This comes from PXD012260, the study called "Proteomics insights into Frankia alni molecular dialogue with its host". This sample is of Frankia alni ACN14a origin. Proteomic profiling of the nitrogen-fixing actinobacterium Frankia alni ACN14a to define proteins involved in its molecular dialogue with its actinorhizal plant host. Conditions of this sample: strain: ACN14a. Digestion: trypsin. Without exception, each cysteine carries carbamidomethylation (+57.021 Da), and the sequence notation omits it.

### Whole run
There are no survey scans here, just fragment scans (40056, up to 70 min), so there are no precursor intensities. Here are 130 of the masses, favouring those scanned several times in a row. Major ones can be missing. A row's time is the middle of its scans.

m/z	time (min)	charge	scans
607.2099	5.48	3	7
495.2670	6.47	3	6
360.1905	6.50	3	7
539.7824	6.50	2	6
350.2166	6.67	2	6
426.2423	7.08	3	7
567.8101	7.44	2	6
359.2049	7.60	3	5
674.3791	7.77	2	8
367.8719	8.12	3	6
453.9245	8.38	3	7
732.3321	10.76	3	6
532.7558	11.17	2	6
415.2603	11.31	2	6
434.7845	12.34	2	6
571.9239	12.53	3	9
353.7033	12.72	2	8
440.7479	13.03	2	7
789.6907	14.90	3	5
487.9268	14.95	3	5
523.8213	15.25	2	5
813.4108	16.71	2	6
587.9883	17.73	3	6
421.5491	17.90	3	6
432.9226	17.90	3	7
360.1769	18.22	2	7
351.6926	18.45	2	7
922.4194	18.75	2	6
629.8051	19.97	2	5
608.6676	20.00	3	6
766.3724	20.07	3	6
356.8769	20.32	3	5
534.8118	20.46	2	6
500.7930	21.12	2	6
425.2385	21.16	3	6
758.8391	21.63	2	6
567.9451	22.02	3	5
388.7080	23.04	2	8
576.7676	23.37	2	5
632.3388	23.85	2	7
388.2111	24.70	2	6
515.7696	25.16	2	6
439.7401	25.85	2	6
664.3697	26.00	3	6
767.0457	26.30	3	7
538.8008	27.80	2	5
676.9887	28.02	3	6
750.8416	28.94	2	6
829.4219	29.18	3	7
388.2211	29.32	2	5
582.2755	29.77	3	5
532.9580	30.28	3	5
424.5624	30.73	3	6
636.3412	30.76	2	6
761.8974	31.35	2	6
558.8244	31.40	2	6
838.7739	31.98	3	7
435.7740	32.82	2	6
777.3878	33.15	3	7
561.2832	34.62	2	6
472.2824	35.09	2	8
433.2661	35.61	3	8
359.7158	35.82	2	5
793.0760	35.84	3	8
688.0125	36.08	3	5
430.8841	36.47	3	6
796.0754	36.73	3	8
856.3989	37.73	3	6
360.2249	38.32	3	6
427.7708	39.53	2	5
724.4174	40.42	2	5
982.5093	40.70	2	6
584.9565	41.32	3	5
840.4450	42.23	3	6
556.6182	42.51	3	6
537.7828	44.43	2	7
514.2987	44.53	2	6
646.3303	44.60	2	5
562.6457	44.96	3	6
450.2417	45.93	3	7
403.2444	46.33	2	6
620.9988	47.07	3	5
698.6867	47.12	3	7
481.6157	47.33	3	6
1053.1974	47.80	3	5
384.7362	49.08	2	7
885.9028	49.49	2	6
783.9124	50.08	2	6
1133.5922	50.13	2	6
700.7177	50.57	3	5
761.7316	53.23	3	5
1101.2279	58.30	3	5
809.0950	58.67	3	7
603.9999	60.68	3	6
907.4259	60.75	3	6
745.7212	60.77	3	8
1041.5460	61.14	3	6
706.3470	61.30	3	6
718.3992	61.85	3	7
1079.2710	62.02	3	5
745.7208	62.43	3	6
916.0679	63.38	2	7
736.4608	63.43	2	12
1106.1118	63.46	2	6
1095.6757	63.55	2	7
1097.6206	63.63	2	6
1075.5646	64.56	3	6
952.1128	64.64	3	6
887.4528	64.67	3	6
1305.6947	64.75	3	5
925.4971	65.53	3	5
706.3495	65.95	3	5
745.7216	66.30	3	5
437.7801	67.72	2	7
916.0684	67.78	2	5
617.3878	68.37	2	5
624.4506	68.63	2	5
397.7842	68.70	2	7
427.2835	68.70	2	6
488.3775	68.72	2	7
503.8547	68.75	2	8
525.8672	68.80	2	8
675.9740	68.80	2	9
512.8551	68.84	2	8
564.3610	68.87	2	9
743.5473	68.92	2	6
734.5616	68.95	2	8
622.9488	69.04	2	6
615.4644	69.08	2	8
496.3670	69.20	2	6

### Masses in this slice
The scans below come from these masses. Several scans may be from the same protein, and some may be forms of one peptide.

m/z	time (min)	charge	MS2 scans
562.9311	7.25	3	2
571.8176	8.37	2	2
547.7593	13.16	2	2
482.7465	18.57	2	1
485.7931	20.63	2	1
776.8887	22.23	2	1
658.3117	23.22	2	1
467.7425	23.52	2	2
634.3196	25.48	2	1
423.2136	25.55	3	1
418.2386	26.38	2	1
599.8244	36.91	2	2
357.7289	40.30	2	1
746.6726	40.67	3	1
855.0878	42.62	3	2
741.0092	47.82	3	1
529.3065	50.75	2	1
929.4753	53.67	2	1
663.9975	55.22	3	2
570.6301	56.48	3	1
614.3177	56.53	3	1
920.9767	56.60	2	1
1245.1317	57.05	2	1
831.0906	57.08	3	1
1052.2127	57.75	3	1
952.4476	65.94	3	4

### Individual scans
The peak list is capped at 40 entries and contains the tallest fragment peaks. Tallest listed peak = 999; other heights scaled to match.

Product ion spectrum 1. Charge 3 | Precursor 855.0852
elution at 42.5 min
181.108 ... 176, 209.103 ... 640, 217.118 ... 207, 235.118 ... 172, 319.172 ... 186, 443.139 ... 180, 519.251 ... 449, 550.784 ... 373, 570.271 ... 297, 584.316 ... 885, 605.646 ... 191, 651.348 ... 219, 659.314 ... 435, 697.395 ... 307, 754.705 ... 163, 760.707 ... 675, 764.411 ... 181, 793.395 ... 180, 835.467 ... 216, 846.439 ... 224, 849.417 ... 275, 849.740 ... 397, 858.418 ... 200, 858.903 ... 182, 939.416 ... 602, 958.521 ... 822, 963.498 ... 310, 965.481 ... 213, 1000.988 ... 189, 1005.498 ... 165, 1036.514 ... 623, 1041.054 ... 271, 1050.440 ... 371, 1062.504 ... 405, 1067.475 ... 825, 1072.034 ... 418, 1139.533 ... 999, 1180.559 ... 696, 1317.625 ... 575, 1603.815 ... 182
Peak labels: {"y3": 319.172, "y5": 519.251, "y9": 939.416, "y10": 1067.475, "y11": 1180.559, "y12": 1317.625, "y12^2": 659.314, "y17^2": 858.418, "y20^2": 1000.988, "y21^2": 1036.514, "y22^2": 1072.034, "y23^3": 760.707, "b19^2": 965.481, "y10-NH3": 1050.440, "precursor-NH3^3": 849.417, "internal-HA-CO": 181.108, "internal-HA": 209.103, "internal-PH": 235.118}
Assignment: WPHAAATLGGNAVHIQGTFDAESGR (prob. 0.90)

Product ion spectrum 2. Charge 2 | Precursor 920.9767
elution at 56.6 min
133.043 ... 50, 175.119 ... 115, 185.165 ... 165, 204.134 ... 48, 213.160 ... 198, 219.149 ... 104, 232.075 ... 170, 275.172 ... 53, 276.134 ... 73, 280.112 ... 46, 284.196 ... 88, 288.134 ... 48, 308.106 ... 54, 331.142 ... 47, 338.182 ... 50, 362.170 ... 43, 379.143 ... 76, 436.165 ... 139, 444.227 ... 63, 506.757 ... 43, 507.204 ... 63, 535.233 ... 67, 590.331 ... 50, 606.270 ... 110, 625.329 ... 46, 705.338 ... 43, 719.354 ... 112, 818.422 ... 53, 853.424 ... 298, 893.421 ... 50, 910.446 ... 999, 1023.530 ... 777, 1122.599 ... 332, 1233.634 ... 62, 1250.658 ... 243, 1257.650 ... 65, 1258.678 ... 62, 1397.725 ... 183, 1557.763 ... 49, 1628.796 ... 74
Peak labels: {"y1": 175.119, "y2": 338.182, "y5": 625.329, "y7": 853.424, "y8": 910.446, "y9": 1023.530, "y10": 1122.599, "y11": 1250.658, "y12": 1397.725, "y13": 1557.763, "y14": 1628.796, "b2": 213.160, "b3": 284.196, "b4": 444.227, "b6": 719.354, "b7": 818.422, "y8-NH3": 893.421, "y11-NH3": 1233.634, "a2": 185.165, "internal-AC": 232.075, "internal-FQ": 276.134, "internal-CF-CO": 280.112, "internal-CF": 308.106, "internal-VAC": 331.142, "internal-ACF": 379.143, "internal-CFQ": 436.165, "internal-ACFQ": 507.204, "internal-CFQV": 535.233, "immonium C(cam)": 133.043}
Assignment: LVACFQVIGPMSSIYR (prob. 0.99)

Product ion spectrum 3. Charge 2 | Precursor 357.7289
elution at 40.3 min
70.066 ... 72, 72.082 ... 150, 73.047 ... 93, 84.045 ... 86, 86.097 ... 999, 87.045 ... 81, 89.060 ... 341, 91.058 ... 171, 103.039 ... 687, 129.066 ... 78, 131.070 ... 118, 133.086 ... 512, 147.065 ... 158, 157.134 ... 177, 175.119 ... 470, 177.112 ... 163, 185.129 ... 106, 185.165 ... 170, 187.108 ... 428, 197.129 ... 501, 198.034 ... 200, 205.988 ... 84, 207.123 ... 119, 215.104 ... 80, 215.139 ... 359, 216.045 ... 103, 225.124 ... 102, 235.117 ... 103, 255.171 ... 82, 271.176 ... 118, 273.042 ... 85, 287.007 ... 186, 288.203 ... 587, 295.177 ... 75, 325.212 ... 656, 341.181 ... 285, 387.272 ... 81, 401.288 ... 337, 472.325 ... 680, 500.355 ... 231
Peak labels: none made
Assignment: no reliable match

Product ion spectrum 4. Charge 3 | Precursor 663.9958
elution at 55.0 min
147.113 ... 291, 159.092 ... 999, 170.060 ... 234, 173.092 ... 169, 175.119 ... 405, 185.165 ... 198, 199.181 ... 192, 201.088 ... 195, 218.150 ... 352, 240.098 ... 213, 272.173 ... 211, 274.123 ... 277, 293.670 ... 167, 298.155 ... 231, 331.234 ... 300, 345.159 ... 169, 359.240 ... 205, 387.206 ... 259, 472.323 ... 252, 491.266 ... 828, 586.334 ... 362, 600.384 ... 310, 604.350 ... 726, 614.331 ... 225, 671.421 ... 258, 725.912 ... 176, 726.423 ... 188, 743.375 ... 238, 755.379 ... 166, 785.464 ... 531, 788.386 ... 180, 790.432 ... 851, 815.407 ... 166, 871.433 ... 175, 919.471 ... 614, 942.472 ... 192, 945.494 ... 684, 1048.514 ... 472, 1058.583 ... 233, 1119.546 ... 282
Peak labels: {"y1": 147.113, "y2": 218.150, "y3": 331.234, "y4": 491.266, "y5": 604.350, "y6": 790.432, "y7": 919.471, "y8": 1048.514, "y9": 1119.546, "b5": 614.331, "b6": 743.375, "b7": 871.433, "b8": 942.472, "y6-NH3^2": 387.206, "b2-NH3": 298.155, "a5": 586.334, "internal-AE-CO": 173.092, "internal-AE": 201.088, "internal-LC": 274.123, "internal-CLA": 345.159, "immonium W": 159.092}
Assignment: WKGEIEQAEEWLCLAK (prob. 0.99)

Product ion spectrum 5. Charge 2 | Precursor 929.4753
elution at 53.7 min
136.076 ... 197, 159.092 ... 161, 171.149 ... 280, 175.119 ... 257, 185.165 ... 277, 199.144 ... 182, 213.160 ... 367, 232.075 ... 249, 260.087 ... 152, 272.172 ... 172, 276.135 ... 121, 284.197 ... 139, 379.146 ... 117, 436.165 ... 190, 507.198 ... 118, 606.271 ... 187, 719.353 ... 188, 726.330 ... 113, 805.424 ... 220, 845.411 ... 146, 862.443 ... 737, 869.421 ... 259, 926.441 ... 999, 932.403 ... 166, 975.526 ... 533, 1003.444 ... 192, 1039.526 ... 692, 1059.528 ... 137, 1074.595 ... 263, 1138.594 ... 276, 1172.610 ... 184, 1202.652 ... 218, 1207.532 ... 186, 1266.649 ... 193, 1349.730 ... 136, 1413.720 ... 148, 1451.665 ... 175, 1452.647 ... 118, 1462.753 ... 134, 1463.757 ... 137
Peak labels: {"y1": 175.119, "y7": 869.421, "y8": 926.441, "y9": 1039.526, "y10": 1138.594, "y11": 1266.649, "y12": 1413.720, "b2": 213.160, "b3": 284.197, "b6": 719.353, "y7-CH4SO": 805.424, "y8-CH4SO": 862.443, "y9-CH4SO": 975.526, "y10-CH4SO": 1074.595, "y11-CH4SO": 1202.652, "y12-CH4SO": 1349.730, "a2": 185.165, "internal-AC": 232.075, "internal-FQ": 276.135, "internal-ACF": 379.146, "internal-CFQ": 436.165, "immonium Y": 136.076}
Assignment: LVACFQVIGPM(ox)SSIYR with an M+1 precursor (prob. 0.98)

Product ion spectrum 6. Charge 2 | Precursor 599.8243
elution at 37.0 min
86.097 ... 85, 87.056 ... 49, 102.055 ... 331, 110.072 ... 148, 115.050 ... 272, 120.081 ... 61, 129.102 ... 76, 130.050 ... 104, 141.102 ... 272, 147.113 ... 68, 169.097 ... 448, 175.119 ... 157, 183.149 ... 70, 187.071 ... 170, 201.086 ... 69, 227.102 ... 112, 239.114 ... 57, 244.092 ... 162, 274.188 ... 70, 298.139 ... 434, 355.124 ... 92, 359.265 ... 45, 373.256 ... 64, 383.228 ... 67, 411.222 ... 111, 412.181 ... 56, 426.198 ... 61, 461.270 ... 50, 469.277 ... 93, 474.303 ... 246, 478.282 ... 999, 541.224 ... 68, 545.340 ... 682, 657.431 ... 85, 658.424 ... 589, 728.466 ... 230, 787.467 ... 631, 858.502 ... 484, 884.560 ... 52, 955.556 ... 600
Peak labels: {"y1": 175.119, "y2": 274.188, "y3": 373.256, "y4": 474.303, "y5": 545.340, "y6": 658.424, "y7": 787.467, "y8": 858.502, "y9": 955.556, "y9^2": 478.282, "b2": 115.050, "b3": 244.092, "b5": 412.181, "b6": 541.224, "y9-H2O^2": 469.277, "a2": 87.056, "internal-PA-CO": 141.102, "internal-PA": 169.097, "internal-GE": 187.071, "internal-AE": 201.086, "internal-EP": 227.102, "internal-EPA": 298.139, "internal-PAEI": 411.222, "immonium L/I": 86.097, "immonium E": 102.055}
Assignment: GGEPAEIATVVR (prob. 0.99)

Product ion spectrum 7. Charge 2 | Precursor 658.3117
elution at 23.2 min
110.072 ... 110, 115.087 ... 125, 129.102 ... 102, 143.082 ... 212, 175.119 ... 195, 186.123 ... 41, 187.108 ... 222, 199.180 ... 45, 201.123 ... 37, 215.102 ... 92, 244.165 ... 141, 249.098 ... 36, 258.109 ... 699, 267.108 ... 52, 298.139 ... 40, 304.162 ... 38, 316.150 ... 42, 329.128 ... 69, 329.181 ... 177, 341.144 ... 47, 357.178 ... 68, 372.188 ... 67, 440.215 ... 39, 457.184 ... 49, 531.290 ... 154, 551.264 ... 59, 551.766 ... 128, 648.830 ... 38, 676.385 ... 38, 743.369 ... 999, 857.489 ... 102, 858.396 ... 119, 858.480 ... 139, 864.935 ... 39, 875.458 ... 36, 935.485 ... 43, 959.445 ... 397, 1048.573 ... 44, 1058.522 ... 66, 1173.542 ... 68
Peak labels: {"y1": 175.119, "y2": 304.162, "y4": 531.290, "y6": 743.369, "y6^2": 372.188, "y7": 858.396, "y8": 959.445, "y9": 1058.522, "y10": 1173.542, "b2": 143.082, "b3": 258.109, "b4": 357.178, "b5-H2O": 440.215, "a2": 115.087, "a4": 329.181, "internal-DV-CO": 187.108, "internal-VT": 201.123, "internal-DV": 215.102, "internal-DVT-H2O": 298.139, "internal-DVT": 316.150, "internal-PDQ": 341.144}
Assignment: AADVTDPDQVER (prob. 0.99)

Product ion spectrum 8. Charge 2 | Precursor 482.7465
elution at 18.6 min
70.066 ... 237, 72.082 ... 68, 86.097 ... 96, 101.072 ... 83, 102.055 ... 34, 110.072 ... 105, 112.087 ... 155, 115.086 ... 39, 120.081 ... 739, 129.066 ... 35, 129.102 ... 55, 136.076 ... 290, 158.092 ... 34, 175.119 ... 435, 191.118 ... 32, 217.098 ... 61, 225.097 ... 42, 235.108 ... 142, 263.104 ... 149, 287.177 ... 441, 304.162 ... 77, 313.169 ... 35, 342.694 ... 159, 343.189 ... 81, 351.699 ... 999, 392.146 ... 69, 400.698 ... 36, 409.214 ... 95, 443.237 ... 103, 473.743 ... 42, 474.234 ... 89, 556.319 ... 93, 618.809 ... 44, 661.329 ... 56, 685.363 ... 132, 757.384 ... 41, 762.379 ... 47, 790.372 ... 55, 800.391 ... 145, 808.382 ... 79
Peak labels: {"y1": 175.119, "y2": 304.162, "y4^2": 287.177, "y5^2": 351.699, "y6^2": 409.214, "b2": 263.104, "b3": 392.146, "b5": 661.329, "b6": 790.372, "y1-NH3": 158.092, "y3-NH3": 443.237, "y4-NH3": 556.319, "y5-NH3": 685.363, "y5-H2O^2": 342.694, "y5-NH3^2": 343.189, "y6-NH3": 800.391, "y6-NH3^2": 400.698, "a2": 235.108, "a6": 762.379, "precursor-H2O^2": 473.743, "precursor-NH3^2": 474.234, "immonium L/I": 86.097, "immonium E": 102.055, "immonium R-NH3": 112.087, "immonium F": 120.081}
Assignment: FDELRER (prob. 0.99)

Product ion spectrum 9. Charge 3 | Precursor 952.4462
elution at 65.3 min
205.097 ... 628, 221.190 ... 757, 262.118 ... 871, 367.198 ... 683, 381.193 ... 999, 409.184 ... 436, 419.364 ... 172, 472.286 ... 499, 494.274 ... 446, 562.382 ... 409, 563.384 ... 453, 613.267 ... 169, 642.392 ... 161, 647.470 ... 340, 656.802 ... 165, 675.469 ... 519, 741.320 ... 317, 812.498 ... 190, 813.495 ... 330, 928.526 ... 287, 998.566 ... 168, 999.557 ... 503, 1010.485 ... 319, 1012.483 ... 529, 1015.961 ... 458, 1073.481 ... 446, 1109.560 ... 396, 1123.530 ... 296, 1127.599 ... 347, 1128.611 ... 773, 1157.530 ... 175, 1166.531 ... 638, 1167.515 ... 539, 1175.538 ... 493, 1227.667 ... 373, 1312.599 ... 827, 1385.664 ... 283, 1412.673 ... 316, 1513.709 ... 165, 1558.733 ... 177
Peak labels: none made
Assignment: not identified
Part of the spectrum fits: GFGFISVDGGGSDVFVHYSAIQMDGYK (3+, m/z 951.78): b2 205.097, b3 262.118, y3 367.198, b4 409.184, y5 613.267, y6 741.320, y9 1012.483, y10 1175.538, y11 1312.599, y13 1558.733

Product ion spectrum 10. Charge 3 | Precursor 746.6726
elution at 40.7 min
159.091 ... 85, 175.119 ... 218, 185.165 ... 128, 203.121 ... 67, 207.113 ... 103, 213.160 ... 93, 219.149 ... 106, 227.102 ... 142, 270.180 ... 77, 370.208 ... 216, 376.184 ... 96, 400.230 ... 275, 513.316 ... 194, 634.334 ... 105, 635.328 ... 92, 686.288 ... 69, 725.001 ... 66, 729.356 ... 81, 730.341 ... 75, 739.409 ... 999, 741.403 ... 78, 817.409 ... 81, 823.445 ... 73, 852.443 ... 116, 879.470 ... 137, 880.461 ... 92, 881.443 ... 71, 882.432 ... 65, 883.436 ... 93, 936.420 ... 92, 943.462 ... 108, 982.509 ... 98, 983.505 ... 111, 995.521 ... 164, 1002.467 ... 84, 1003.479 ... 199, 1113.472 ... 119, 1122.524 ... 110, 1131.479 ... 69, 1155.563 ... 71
Peak labels: {"y1": 175.119, "y4": 400.230, "y5": 513.316, "y7": 739.409, "y7^2": 370.208, "y9": 943.462, "b7": 686.288, "b11": 1131.479, "y9-CH4SO": 879.470, "y17-NH3^2": 936.420, "b11-H2O": 1113.472, "a2": 207.113, "internal-PE": 227.102, "immonium W": 159.091}
Assignment: AYGGEHAGTWTYGM(ox)PELPGAR with an M+1 precursor (prob. 0.90)

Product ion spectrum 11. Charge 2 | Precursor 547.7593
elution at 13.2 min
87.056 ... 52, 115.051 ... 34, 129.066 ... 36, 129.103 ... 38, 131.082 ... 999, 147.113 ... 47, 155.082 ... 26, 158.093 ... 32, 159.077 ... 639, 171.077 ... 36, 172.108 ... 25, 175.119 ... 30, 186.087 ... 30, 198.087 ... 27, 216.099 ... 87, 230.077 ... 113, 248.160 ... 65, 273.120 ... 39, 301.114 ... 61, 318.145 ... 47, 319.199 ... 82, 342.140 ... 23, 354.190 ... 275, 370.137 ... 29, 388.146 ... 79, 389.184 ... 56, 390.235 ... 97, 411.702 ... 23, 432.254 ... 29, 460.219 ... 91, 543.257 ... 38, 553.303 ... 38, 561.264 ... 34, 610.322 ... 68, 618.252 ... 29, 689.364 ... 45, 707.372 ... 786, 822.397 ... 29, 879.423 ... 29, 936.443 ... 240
Peak labels: {"y1": 147.113, "y2": 248.160, "y3": 319.199, "y4": 390.235, "y5": 553.303, "y6": 610.322, "y7": 707.372, "y7^2": 354.190, "y8": 822.397, "y8^2": 411.702, "y9": 879.423, "y10": 936.443, "b2": 159.077, "b3": 216.099, "b4": 273.120, "b5": 388.146, "y1-H2O": 129.103, "y7-H2O": 689.364, "b3-H2O": 198.087, "b5-H2O": 370.137, "a2": 131.082, "internal-GG-CO": 87.056, "internal-GG": 115.051, "internal-AG": 129.066, "internal-PG": 155.082, "internal-AGG": 186.087, "internal-GGD": 230.077, "internal-AGGD": 301.114, "internal-PGY": 318.145, "internal-PGYA": 389.184, "internal-PGYAA": 460.219, "internal-PGYAAT": 561.264}
Assignment: SAGGDPGYAATK (prob. 0.99)

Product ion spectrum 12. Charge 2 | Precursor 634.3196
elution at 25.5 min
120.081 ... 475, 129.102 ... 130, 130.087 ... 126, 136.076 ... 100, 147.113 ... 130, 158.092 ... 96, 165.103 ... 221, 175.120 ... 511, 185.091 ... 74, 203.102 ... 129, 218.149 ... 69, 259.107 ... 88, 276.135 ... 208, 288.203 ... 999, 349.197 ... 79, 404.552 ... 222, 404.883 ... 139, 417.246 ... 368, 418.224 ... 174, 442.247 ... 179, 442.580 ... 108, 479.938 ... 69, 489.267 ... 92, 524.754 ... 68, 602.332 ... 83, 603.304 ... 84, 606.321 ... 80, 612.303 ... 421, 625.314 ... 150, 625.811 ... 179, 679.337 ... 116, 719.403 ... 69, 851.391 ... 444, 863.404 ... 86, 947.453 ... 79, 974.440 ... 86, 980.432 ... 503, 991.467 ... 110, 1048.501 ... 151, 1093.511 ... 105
Peak labels: {"y1": 175.120, "y2": 288.203, "y3": 417.246, "y5": 679.337, "y6^2": 418.224, "b2": 203.102, "b7": 851.391, "b8": 980.432, "b9": 1093.511, "y1-NH3": 158.092, "y7-NH3": 947.453, "y8-NH3": 1048.501, "y8-NH3^2": 524.754, "b2-H2O": 185.091, "precursor-H2O^2": 625.314, "precursor-NH3^2": 625.811, "immonium F": 120.081}
Assignment: TTTERFDELR (prob. 0.99)

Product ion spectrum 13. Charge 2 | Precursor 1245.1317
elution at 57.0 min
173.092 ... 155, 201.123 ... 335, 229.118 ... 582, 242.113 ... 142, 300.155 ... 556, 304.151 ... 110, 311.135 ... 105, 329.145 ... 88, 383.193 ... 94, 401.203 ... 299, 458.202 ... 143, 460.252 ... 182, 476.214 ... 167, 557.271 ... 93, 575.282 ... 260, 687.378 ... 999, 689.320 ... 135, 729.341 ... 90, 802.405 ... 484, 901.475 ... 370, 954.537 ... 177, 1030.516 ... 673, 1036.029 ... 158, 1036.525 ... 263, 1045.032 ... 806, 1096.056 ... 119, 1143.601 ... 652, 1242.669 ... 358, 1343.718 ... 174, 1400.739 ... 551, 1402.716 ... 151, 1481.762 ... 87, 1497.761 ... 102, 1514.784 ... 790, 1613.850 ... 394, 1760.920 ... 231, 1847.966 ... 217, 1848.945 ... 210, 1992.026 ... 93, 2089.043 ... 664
Peak labels: {"y3": 304.151, "y4": 460.252, "y7": 687.378, "y8": 802.405, "y9": 901.475, "y10": 1030.516, "y11": 1143.601, "y12": 1242.669, "y13": 1343.718, "y14": 1400.739, "y15": 1514.784, "y16": 1613.850, "y17": 1760.920, "y18": 1847.966, "y21": 2089.043, "y21^2": 1045.032, "b2": 229.118, "b3": 300.155, "b4": 401.203, "b8": 729.341, "y15-NH3": 1497.761, "y21-H2O^2": 1036.029, "y21-NH3^2": 1036.525, "b4-H2O": 383.193, "a2": 201.123, "internal-AT": 173.092, "internal-PGS": 242.113, "internal-PGSS": 329.145, "internal-PGSSF": 476.214, "internal-PGSSFV": 575.282}
Assignment: DLATPGSSFVNGTVIEVDGGLRPST (prob. 0.99)

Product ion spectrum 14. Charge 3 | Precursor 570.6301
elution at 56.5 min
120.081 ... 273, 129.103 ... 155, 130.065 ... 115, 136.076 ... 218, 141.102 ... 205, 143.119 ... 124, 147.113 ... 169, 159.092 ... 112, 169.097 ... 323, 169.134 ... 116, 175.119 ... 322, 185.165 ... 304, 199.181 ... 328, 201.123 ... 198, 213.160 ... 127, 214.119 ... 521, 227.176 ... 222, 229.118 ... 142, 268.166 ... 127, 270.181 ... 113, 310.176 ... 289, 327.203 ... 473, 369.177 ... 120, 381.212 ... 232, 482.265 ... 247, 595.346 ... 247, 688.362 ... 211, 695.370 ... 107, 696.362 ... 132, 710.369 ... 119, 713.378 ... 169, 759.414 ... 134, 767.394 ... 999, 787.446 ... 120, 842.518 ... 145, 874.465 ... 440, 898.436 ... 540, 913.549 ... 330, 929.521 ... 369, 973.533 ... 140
Peak labels: {"y1": 147.113, "y2": 310.176, "y3": 381.212, "y4": 482.265, "y5": 595.346, "y6": 710.369, "y7": 767.394, "y8": 898.436, "b2": 214.119, "b3": 327.203, "b7": 713.378, "y1-H2O": 129.103, "b7-H2O": 695.370, "b7-NH3": 696.362, "internal-LL-CO": 199.181, "internal-EV-CO": 201.123, "internal-LL": 227.176, "internal-EV": 229.118, "immonium Y": 136.076}
Assignment: VNLLGSEVMGDLTAYK (prob. 0.99)

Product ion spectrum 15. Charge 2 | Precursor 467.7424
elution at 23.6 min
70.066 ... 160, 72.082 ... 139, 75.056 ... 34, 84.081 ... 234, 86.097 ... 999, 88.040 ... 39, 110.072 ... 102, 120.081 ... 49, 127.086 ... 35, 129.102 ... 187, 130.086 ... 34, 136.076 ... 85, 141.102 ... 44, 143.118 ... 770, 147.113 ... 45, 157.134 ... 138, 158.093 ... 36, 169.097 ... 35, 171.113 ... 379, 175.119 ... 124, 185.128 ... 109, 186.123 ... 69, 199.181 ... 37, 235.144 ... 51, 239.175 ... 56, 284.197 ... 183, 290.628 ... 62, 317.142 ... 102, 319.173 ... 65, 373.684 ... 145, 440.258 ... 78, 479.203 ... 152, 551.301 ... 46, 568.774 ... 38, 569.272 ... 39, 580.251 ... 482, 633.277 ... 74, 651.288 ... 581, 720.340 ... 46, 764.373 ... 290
Peak labels: {"y1": 175.119, "y3": 319.173, "y4": 479.203, "y5": 580.251, "y5^2": 290.628, "y6": 651.288, "y7": 764.373, "b2": 171.113, "b3": 284.197, "y1-NH3": 158.093, "y6-H2O": 633.277, "y6-H2O^2": 317.142, "y7-H2O^2": 373.684, "a2": 143.118, "internal-LA-CO": 157.134, "internal-LA": 185.128, "immonium L/I": 86.097}
Assignment: GILATCSGR (prob. 0.99)

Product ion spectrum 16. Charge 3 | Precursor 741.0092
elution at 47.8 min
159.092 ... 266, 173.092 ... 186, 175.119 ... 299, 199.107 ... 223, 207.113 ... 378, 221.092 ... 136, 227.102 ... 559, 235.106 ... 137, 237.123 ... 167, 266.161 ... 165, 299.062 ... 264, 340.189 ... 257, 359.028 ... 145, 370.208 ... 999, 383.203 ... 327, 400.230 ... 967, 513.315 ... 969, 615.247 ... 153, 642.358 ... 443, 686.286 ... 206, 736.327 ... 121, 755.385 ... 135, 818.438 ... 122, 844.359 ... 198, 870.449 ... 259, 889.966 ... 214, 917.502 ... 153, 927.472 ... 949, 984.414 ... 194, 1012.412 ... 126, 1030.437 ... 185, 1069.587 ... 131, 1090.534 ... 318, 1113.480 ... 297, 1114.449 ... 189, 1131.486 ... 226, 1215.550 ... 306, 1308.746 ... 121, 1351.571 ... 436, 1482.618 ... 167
Peak labels: {"y1": 175.119, "y4": 400.230, "y5": 513.315, "y6": 642.358, "y7^2": 370.208, "y8": 870.449, "y9": 927.472, "y10": 1090.534, "b2": 235.106, "b6": 615.247, "b7": 686.286, "b9": 844.359, "b10": 1030.437, "b11": 1131.486, "b13": 1351.571, "b14": 1482.618, "y4-NH3": 383.203, "b11-H2O": 1113.480, "a2": 207.113, "internal-PE-CO": 199.107, "internal-YG": 221.092, "internal-PE": 227.102, "internal-PEL": 340.189, "immonium W": 159.092}
Assignment: AYGGEHAGTWTYGMPELPGAR (prob. 0.99)

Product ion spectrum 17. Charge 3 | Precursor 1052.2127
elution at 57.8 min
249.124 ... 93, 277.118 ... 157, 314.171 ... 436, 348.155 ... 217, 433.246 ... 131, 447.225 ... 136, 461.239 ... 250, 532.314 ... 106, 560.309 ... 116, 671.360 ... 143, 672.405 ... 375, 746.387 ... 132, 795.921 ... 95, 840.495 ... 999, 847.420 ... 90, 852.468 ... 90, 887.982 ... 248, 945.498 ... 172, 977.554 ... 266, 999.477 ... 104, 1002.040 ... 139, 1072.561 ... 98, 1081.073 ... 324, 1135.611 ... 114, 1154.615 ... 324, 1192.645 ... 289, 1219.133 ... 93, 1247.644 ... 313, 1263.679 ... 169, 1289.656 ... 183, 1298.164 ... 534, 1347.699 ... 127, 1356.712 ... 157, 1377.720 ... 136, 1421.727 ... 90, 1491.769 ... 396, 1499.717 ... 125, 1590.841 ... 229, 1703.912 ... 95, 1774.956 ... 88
Peak labels: {"y6": 672.405, "y8": 840.495, "y9": 977.554, "y12": 1192.645, "y13": 1263.679, "y14": 1377.720, "y15": 1491.769, "y15^2": 746.387, "y16": 1590.841, "y16^2": 795.921, "y17": 1703.912, "y17^2": 852.468, "y18": 1774.956, "y18^2": 887.982, "y19^2": 945.498, "y20^2": 1002.040, "y22^2": 1081.073, "y23^2": 1154.615, "y24^2": 1219.133, "y25^2": 1247.644, "y26^2": 1298.164, "y27^2": 1347.699, "b3": 314.171, "b4": 461.239, "b5": 560.309, "b8": 847.420, "y22-NH3^2": 1072.561, "y26-NH3^2": 1289.656, "a4": 433.246, "a5": 532.314, "internal-EF-CO": 249.124, "internal-EF": 277.118, "internal-AEF": 348.155, "internal-AEFV": 447.225}
Assignment: LAEFVTGEFGTLDALVNNAGGTHPAPVTSLR (prob. 0.99)

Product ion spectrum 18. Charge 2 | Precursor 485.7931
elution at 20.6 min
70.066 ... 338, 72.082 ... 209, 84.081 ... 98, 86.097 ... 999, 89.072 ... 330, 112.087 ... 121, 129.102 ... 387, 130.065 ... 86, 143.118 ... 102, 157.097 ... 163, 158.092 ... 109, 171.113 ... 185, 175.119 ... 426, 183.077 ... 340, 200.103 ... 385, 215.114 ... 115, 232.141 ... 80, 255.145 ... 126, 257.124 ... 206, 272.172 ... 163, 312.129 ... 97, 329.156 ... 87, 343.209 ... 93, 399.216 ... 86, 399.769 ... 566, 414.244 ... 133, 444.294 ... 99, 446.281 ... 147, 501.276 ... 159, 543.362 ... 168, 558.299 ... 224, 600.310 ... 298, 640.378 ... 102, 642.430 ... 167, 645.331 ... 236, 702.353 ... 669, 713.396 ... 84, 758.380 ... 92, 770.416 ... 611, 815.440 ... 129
Peak labels: {"y1": 175.119, "y2": 232.141, "y4": 444.294, "y5": 543.362, "y6": 642.430, "y7^2": 399.769, "b3": 329.156, "b6": 640.378, "y1-NH3": 158.092, "y2-NH3": 215.114, "b3-NH3": 312.129, "b5-H2O^2": 255.145, "immonium V": 72.082, "immonium L/I": 86.097, "immonium R-NH3": 112.087}
Assignment: GDRVVIVGR (prob. 0.99)
Looks chimeric with: GVIGSGPTAGR (2+, m/z 486.27): b2 157.097, y5 501.276, y6 558.299, y7 645.331, y8 702.353, y9 815.440

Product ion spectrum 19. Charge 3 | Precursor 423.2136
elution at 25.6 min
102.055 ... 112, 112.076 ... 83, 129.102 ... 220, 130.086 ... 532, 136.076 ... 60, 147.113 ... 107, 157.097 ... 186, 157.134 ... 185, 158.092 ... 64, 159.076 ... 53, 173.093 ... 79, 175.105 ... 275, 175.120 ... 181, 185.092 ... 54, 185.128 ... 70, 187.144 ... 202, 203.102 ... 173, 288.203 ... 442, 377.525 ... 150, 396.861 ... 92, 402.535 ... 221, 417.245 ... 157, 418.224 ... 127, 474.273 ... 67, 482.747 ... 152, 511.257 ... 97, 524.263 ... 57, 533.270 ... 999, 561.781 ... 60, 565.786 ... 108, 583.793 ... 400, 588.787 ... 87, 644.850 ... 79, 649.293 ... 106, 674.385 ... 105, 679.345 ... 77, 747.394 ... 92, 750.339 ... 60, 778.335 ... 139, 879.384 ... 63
The same neutral mass as scan 12, in a different charge state and at about the same time. Shared peaks include scan 12's b2, y1, y2, y3, y5 and y6^2.
Peak labels: {"y1": 175.120, "y2": 288.203, "y3": 417.245, "y5": 679.345, "y6^2": 418.224, "y7^2": 482.747, "y8^2": 533.270, "y9^2": 583.793, "b2": 203.102, "y1-NH3": 158.092, "y8-H2O^2": 524.263, "b2-H2O": 185.092, "immonium E": 102.055}
Assignment: TTTERFDELR (prob. 0.99)

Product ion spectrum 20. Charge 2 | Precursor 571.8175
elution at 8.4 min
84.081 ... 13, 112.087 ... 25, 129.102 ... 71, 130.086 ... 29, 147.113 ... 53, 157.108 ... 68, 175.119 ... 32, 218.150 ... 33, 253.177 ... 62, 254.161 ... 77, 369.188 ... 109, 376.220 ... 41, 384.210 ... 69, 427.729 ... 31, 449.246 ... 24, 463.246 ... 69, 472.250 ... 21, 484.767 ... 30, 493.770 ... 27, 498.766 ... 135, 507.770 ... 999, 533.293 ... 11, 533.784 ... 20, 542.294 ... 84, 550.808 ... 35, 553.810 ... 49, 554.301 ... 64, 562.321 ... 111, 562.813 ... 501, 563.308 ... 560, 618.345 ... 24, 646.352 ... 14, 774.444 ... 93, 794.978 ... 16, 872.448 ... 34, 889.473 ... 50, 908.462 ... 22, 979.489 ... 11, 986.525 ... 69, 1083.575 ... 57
Peak labels: {"y1": 147.113, "y2": 218.150, "y4": 376.220, "y6": 618.345, "y7": 774.444, "y8": 889.473, "y9": 986.525, "y9^2": 493.770, "b2": 254.161, "b3": 369.188, "b6^2": 384.210, "b7^2": 427.729, "b8^2": 463.246, "b9^2": 498.766, "y1-H2O": 129.102, "y1-NH3": 130.086, "y8-NH3": 872.448, "y9-H2O^2": 484.767, "b8-NH3": 908.462, "b9-NH3": 979.489, "precursor-H2O^2": 562.813, "precursor-NH3^2": 563.308, "immonium K-NH3": 84.081, "immonium R-NH3": 112.087}
Assignment: RPDRLESAAK (prob. 0.99)

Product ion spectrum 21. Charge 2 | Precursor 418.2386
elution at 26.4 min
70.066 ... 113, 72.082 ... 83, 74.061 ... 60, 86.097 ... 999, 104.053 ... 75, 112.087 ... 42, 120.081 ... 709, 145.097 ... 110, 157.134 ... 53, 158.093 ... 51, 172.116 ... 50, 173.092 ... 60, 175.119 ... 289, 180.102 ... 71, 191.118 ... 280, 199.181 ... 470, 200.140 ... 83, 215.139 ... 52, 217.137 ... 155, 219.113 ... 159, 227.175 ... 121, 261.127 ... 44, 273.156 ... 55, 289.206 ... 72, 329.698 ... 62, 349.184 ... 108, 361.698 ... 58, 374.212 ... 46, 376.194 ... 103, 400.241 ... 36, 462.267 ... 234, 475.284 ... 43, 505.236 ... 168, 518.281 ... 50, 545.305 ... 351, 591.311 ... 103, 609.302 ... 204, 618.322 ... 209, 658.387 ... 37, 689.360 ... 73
Peak labels: {"y1": 175.119, "y3": 349.184, "y4": 462.267, "y5": 609.302, "y6^2": 361.698, "b2": 227.175, "b3": 374.212, "y1-NH3": 158.093, "y5-CH4SO": 545.305, "y6-CH4SO": 658.387, "y6-CH4SO^2": 329.698, "a2": 199.181, "internal-IM(ox)": 261.127, "immonium L/I": 86.097, "immonium M": 104.053, "immonium R-NH3": 112.087}
Assignment: IIM(ox)ISSR (prob. 0.99)
Looks chimeric with: FALENSR (2+, m/z 418.72): b2 219.113, y3 376.194, y4 505.236, y5 618.322, y6 689.360

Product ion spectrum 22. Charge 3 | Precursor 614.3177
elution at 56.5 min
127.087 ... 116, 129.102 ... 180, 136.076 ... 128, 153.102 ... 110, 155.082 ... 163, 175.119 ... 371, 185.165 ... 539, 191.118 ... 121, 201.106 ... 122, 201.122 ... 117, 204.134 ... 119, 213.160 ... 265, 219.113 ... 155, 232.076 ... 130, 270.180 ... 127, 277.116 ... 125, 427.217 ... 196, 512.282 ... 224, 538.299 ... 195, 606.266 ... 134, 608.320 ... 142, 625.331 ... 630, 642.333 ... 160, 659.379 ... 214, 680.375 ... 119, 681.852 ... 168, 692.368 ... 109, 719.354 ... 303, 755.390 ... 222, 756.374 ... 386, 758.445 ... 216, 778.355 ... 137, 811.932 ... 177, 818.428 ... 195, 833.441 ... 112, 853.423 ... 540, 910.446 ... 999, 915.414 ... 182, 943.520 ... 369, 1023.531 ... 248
The same neutral mass as scan 2, at another charge and at about the same time. Shared peaks include that scan's b2, b6, b7, y1, y5, y7, y8 and y9.
Peak labels: {"y1": 175.119, "y4": 538.299, "y5": 625.331, "y6": 756.374, "y7": 853.423, "y7^2": 427.217, "y8": 910.446, "y9": 1023.531, "b2": 213.160, "b6": 719.354, "b7": 818.428, "a2": 185.165, "precursor-H2O^3": 608.320, "internal-GP-CO": 127.087, "internal-GP": 155.082, "internal-SI": 201.122, "internal-AC": 232.076, "internal-VIG": 270.180, "immonium Y": 136.076}
Assignment: LVACFQVIGPMSSIYR (prob. 0.99)

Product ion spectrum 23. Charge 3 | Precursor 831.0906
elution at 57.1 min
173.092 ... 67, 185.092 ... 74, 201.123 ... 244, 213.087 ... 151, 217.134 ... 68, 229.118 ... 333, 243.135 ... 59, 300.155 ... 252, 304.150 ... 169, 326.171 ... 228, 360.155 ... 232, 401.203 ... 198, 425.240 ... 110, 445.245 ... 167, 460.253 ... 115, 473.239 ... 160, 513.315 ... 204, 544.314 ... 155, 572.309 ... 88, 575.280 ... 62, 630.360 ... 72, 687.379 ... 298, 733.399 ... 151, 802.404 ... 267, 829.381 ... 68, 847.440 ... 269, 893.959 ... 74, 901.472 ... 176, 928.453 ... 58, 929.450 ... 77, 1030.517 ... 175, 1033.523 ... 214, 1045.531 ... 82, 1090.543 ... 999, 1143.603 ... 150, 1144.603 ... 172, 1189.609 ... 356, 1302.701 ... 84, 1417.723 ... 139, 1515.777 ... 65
Peak labels: {"y3": 304.150, "y4": 460.253, "y6": 630.360, "y7": 687.379, "y8": 802.404, "y9": 901.472, "y10": 1030.517, "y11": 1143.603, "y11^2": 572.309, "y15": 1515.777, "y21^2": 1045.531, "b2": 229.118, "b3": 300.155, "b4": 401.203, "a2": 201.123, "internal-PGSSFV": 575.280, "y11 isotope": 1144.603}
Assignment: DLATPGSSFVN(deam)GTVIEVDGGLRPST with an M+1 precursor (prob. 0.65) or DLATPGSSFVNGTVIEVDGGLRPST with an M+2 precursor (prob. 0.20)
Deamidation and a 13C precursor both add about 1 Da.

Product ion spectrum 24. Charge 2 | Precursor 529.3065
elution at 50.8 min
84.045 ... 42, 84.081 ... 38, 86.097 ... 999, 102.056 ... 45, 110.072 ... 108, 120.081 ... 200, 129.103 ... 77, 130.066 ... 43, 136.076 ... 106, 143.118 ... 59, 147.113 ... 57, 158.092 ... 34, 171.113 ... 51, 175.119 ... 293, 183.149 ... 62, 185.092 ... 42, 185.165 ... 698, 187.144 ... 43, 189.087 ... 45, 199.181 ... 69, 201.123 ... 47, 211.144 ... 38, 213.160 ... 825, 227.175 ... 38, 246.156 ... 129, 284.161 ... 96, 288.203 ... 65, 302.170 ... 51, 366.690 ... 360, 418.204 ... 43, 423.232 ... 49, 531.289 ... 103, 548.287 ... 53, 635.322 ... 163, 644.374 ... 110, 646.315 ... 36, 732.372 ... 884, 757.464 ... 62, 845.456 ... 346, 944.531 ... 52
Peak labels: {"y1": 175.119, "y4": 548.287, "y5": 635.322, "y6": 732.372, "y6^2": 366.690, "y7": 845.456, "y7^2": 423.232, "y8": 944.531, "b2": 213.160, "y1-NH3": 158.092, "a2": 185.165, "internal-LP-CO": 183.149, "internal-PS": 185.092, "internal-LP": 211.144, "immonium E-H2O": 84.045, "immonium L/I": 86.097, "immonium E": 102.056}
Assignment: IVLPSMLER (prob. 0.99)
Looks chimeric with: TSLLILGDAR (2+, m/z 529.81): b2 189.087, y2 246.156, b3 302.170, y4 418.204, y5 531.289, y6 644.374, y7 757.464

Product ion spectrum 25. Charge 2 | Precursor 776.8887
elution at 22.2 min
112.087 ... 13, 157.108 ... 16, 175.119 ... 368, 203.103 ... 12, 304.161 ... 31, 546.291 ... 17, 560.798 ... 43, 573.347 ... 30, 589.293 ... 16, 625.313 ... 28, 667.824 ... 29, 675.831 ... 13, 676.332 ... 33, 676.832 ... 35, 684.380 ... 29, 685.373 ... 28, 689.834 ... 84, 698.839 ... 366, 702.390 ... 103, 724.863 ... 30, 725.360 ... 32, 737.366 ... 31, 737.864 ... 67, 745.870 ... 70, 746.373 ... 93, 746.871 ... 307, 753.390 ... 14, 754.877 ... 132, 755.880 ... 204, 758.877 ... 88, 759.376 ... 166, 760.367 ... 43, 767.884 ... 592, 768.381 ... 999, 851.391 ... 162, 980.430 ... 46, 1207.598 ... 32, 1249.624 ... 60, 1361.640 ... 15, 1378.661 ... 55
Compared with scan 12, this peptide measures about 285.14 Da heavier. Shared peaks include scan 12's b2, b7, b8 and y1. Shifted by that mass, divided by the ion's charge: scan 12's b9 to 1378.661 (b11 here), y2 to 573.347 (y4 here), y3 to 702.390 (y5 here), y6^2 to 560.798 (y8^2 here).
Peak labels: {"y1": 175.119, "y2": 304.161, "y4": 573.347, "y5": 702.390, "y8^2": 560.798, "b2": 203.103, "b5": 589.293, "b7": 851.391, "b8": 980.430, "b10": 1249.624, "b10^2": 625.313, "b11": 1378.661, "b11^2": 689.834, "y1-H2O": 157.108, "y5-H2O": 684.380, "b11-NH3": 1361.640, "precursor-H2O^2": 767.884, "precursor-NH3^2": 768.381, "immonium R-NH3": 112.087}
Assignment: TTTERFDELRER (prob. 0.99)

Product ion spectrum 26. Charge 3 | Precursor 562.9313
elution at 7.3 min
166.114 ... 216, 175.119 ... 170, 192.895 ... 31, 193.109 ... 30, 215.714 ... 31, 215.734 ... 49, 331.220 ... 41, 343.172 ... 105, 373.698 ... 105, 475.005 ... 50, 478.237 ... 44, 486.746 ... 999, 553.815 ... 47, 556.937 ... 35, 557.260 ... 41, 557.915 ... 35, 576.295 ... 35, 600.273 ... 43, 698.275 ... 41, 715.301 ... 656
Peak labels: {"y1": 175.119, "y2": 331.220, "y2^2": 166.114, "y6^2": 373.698, "y8^2": 486.746, "b3": 343.172, "b5": 600.273, "b6": 715.301, "y8-NH3^2": 478.237, "b6-NH3": 698.275, "precursor-NH3^3": 557.260}
Assignment: RADQEDPESAQERR (prob. 0.90)

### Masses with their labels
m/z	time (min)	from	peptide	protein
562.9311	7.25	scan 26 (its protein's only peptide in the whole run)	RADQEDPESAQERR	Integral membrane protein (Q0RKL7) (rests on one peptide)
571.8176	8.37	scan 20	RPDRLESAAK	3-oxacyl-ACP reductase (Q0RSB4)
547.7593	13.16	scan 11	SAGGDPGYAATK	3-oxacyl-ACP reductase (Q0RSB4)
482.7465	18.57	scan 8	FDELRER	Divalent cation tolerance protein (Q0RNT8)
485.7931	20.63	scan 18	GDRVVIVGR	3-oxacyl-ACP reductase (Q0RSB4)
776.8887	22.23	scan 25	TTTERFDELRER	Divalent cation tolerance protein (Q0RNT8)
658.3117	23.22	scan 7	AADVTDPDQVER	3-oxacyl-ACP reductase (Q0RSB4)
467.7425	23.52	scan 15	GILATCSGR	argC
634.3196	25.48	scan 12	TTTERFDELR	Divalent cation tolerance protein (Q0RNT8)
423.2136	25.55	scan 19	TTTERFDELR	Divalent cation tolerance protein (Q0RNT8)
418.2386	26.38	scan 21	IIM(ox)ISSR	3-oxacyl-ACP reductase (Q0RSB4)
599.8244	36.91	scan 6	GGEPAEIATVVR	3-oxacyl-ACP reductase (Q0RSB4)
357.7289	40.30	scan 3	not assigned	-
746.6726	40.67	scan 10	AYGGEHAGTWTYGM(ox)PELPGAR with an M+1 precursor	argC
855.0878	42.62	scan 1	WPHAAATLGGNAVHIQGTFDAESGR	argC
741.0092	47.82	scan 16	AYGGEHAGTWTYGMPELPGAR	argC
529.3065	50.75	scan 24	IVLPSMLER	Oxidoreductase (Q0RLP5)
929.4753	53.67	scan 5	LVACFQVIGPM(ox)SSIYR with an M+1 precursor	Divalent cation tolerance protein (Q0RNT8)
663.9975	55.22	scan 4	WKGEIEQAEEWLCLAK	Divalent cation tolerance protein (Q0RNT8)
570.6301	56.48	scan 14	VNLLGSEVMGDLTAYK	argC
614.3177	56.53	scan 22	LVACFQVIGPMSSIYR	Divalent cation tolerance protein (Q0RNT8)
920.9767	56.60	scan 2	LVACFQVIGPMSSIYR	Divalent cation tolerance protein (Q0RNT8)
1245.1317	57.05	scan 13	DLATPGSSFVNGTVIEVDGGLRPST	3-oxacyl-ACP reductase (Q0RSB4)
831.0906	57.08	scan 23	DLATPGSSFVN(deam)GTVIEVDGGLRPST with an M+1 precursor (uncertain)	3-oxacyl-ACP reductase (Q0RSB4)
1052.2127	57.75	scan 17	LAEFVTGEFGTLDALVNNAGGTHPAPVTSLR	3-oxacyl-ACP reductase (Q0RSB4)
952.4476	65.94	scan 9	not assigned	-

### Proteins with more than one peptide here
- Scans 1, 10, 14, 15 and 16: 4 peptides of N-acetyl-gamma-glutamyl-phosphate reductase (argC, Q0RFA6). These scans cover residues 106-126, 180-195, 231-239 and 271-295 of its 336 residues.
- Scans 2, 4, 5, 8, 12, 19, 22 and 25: 5 peptides of Divalent cation tolerance protein (FRAAL2149, Q0RNT8). These scans cover residues 32-75 of its 113 residues.
- Scans 6, 7, 11, 13, 17, 18, 20, 21 and 23: 8 peptides of 3-oxacyl-ACP reductase (FRAAL0883, Q0RSB4). These scans cover residues 20-38, 53-95, 130-136, 140-151 and 207-243 of its 243 residues.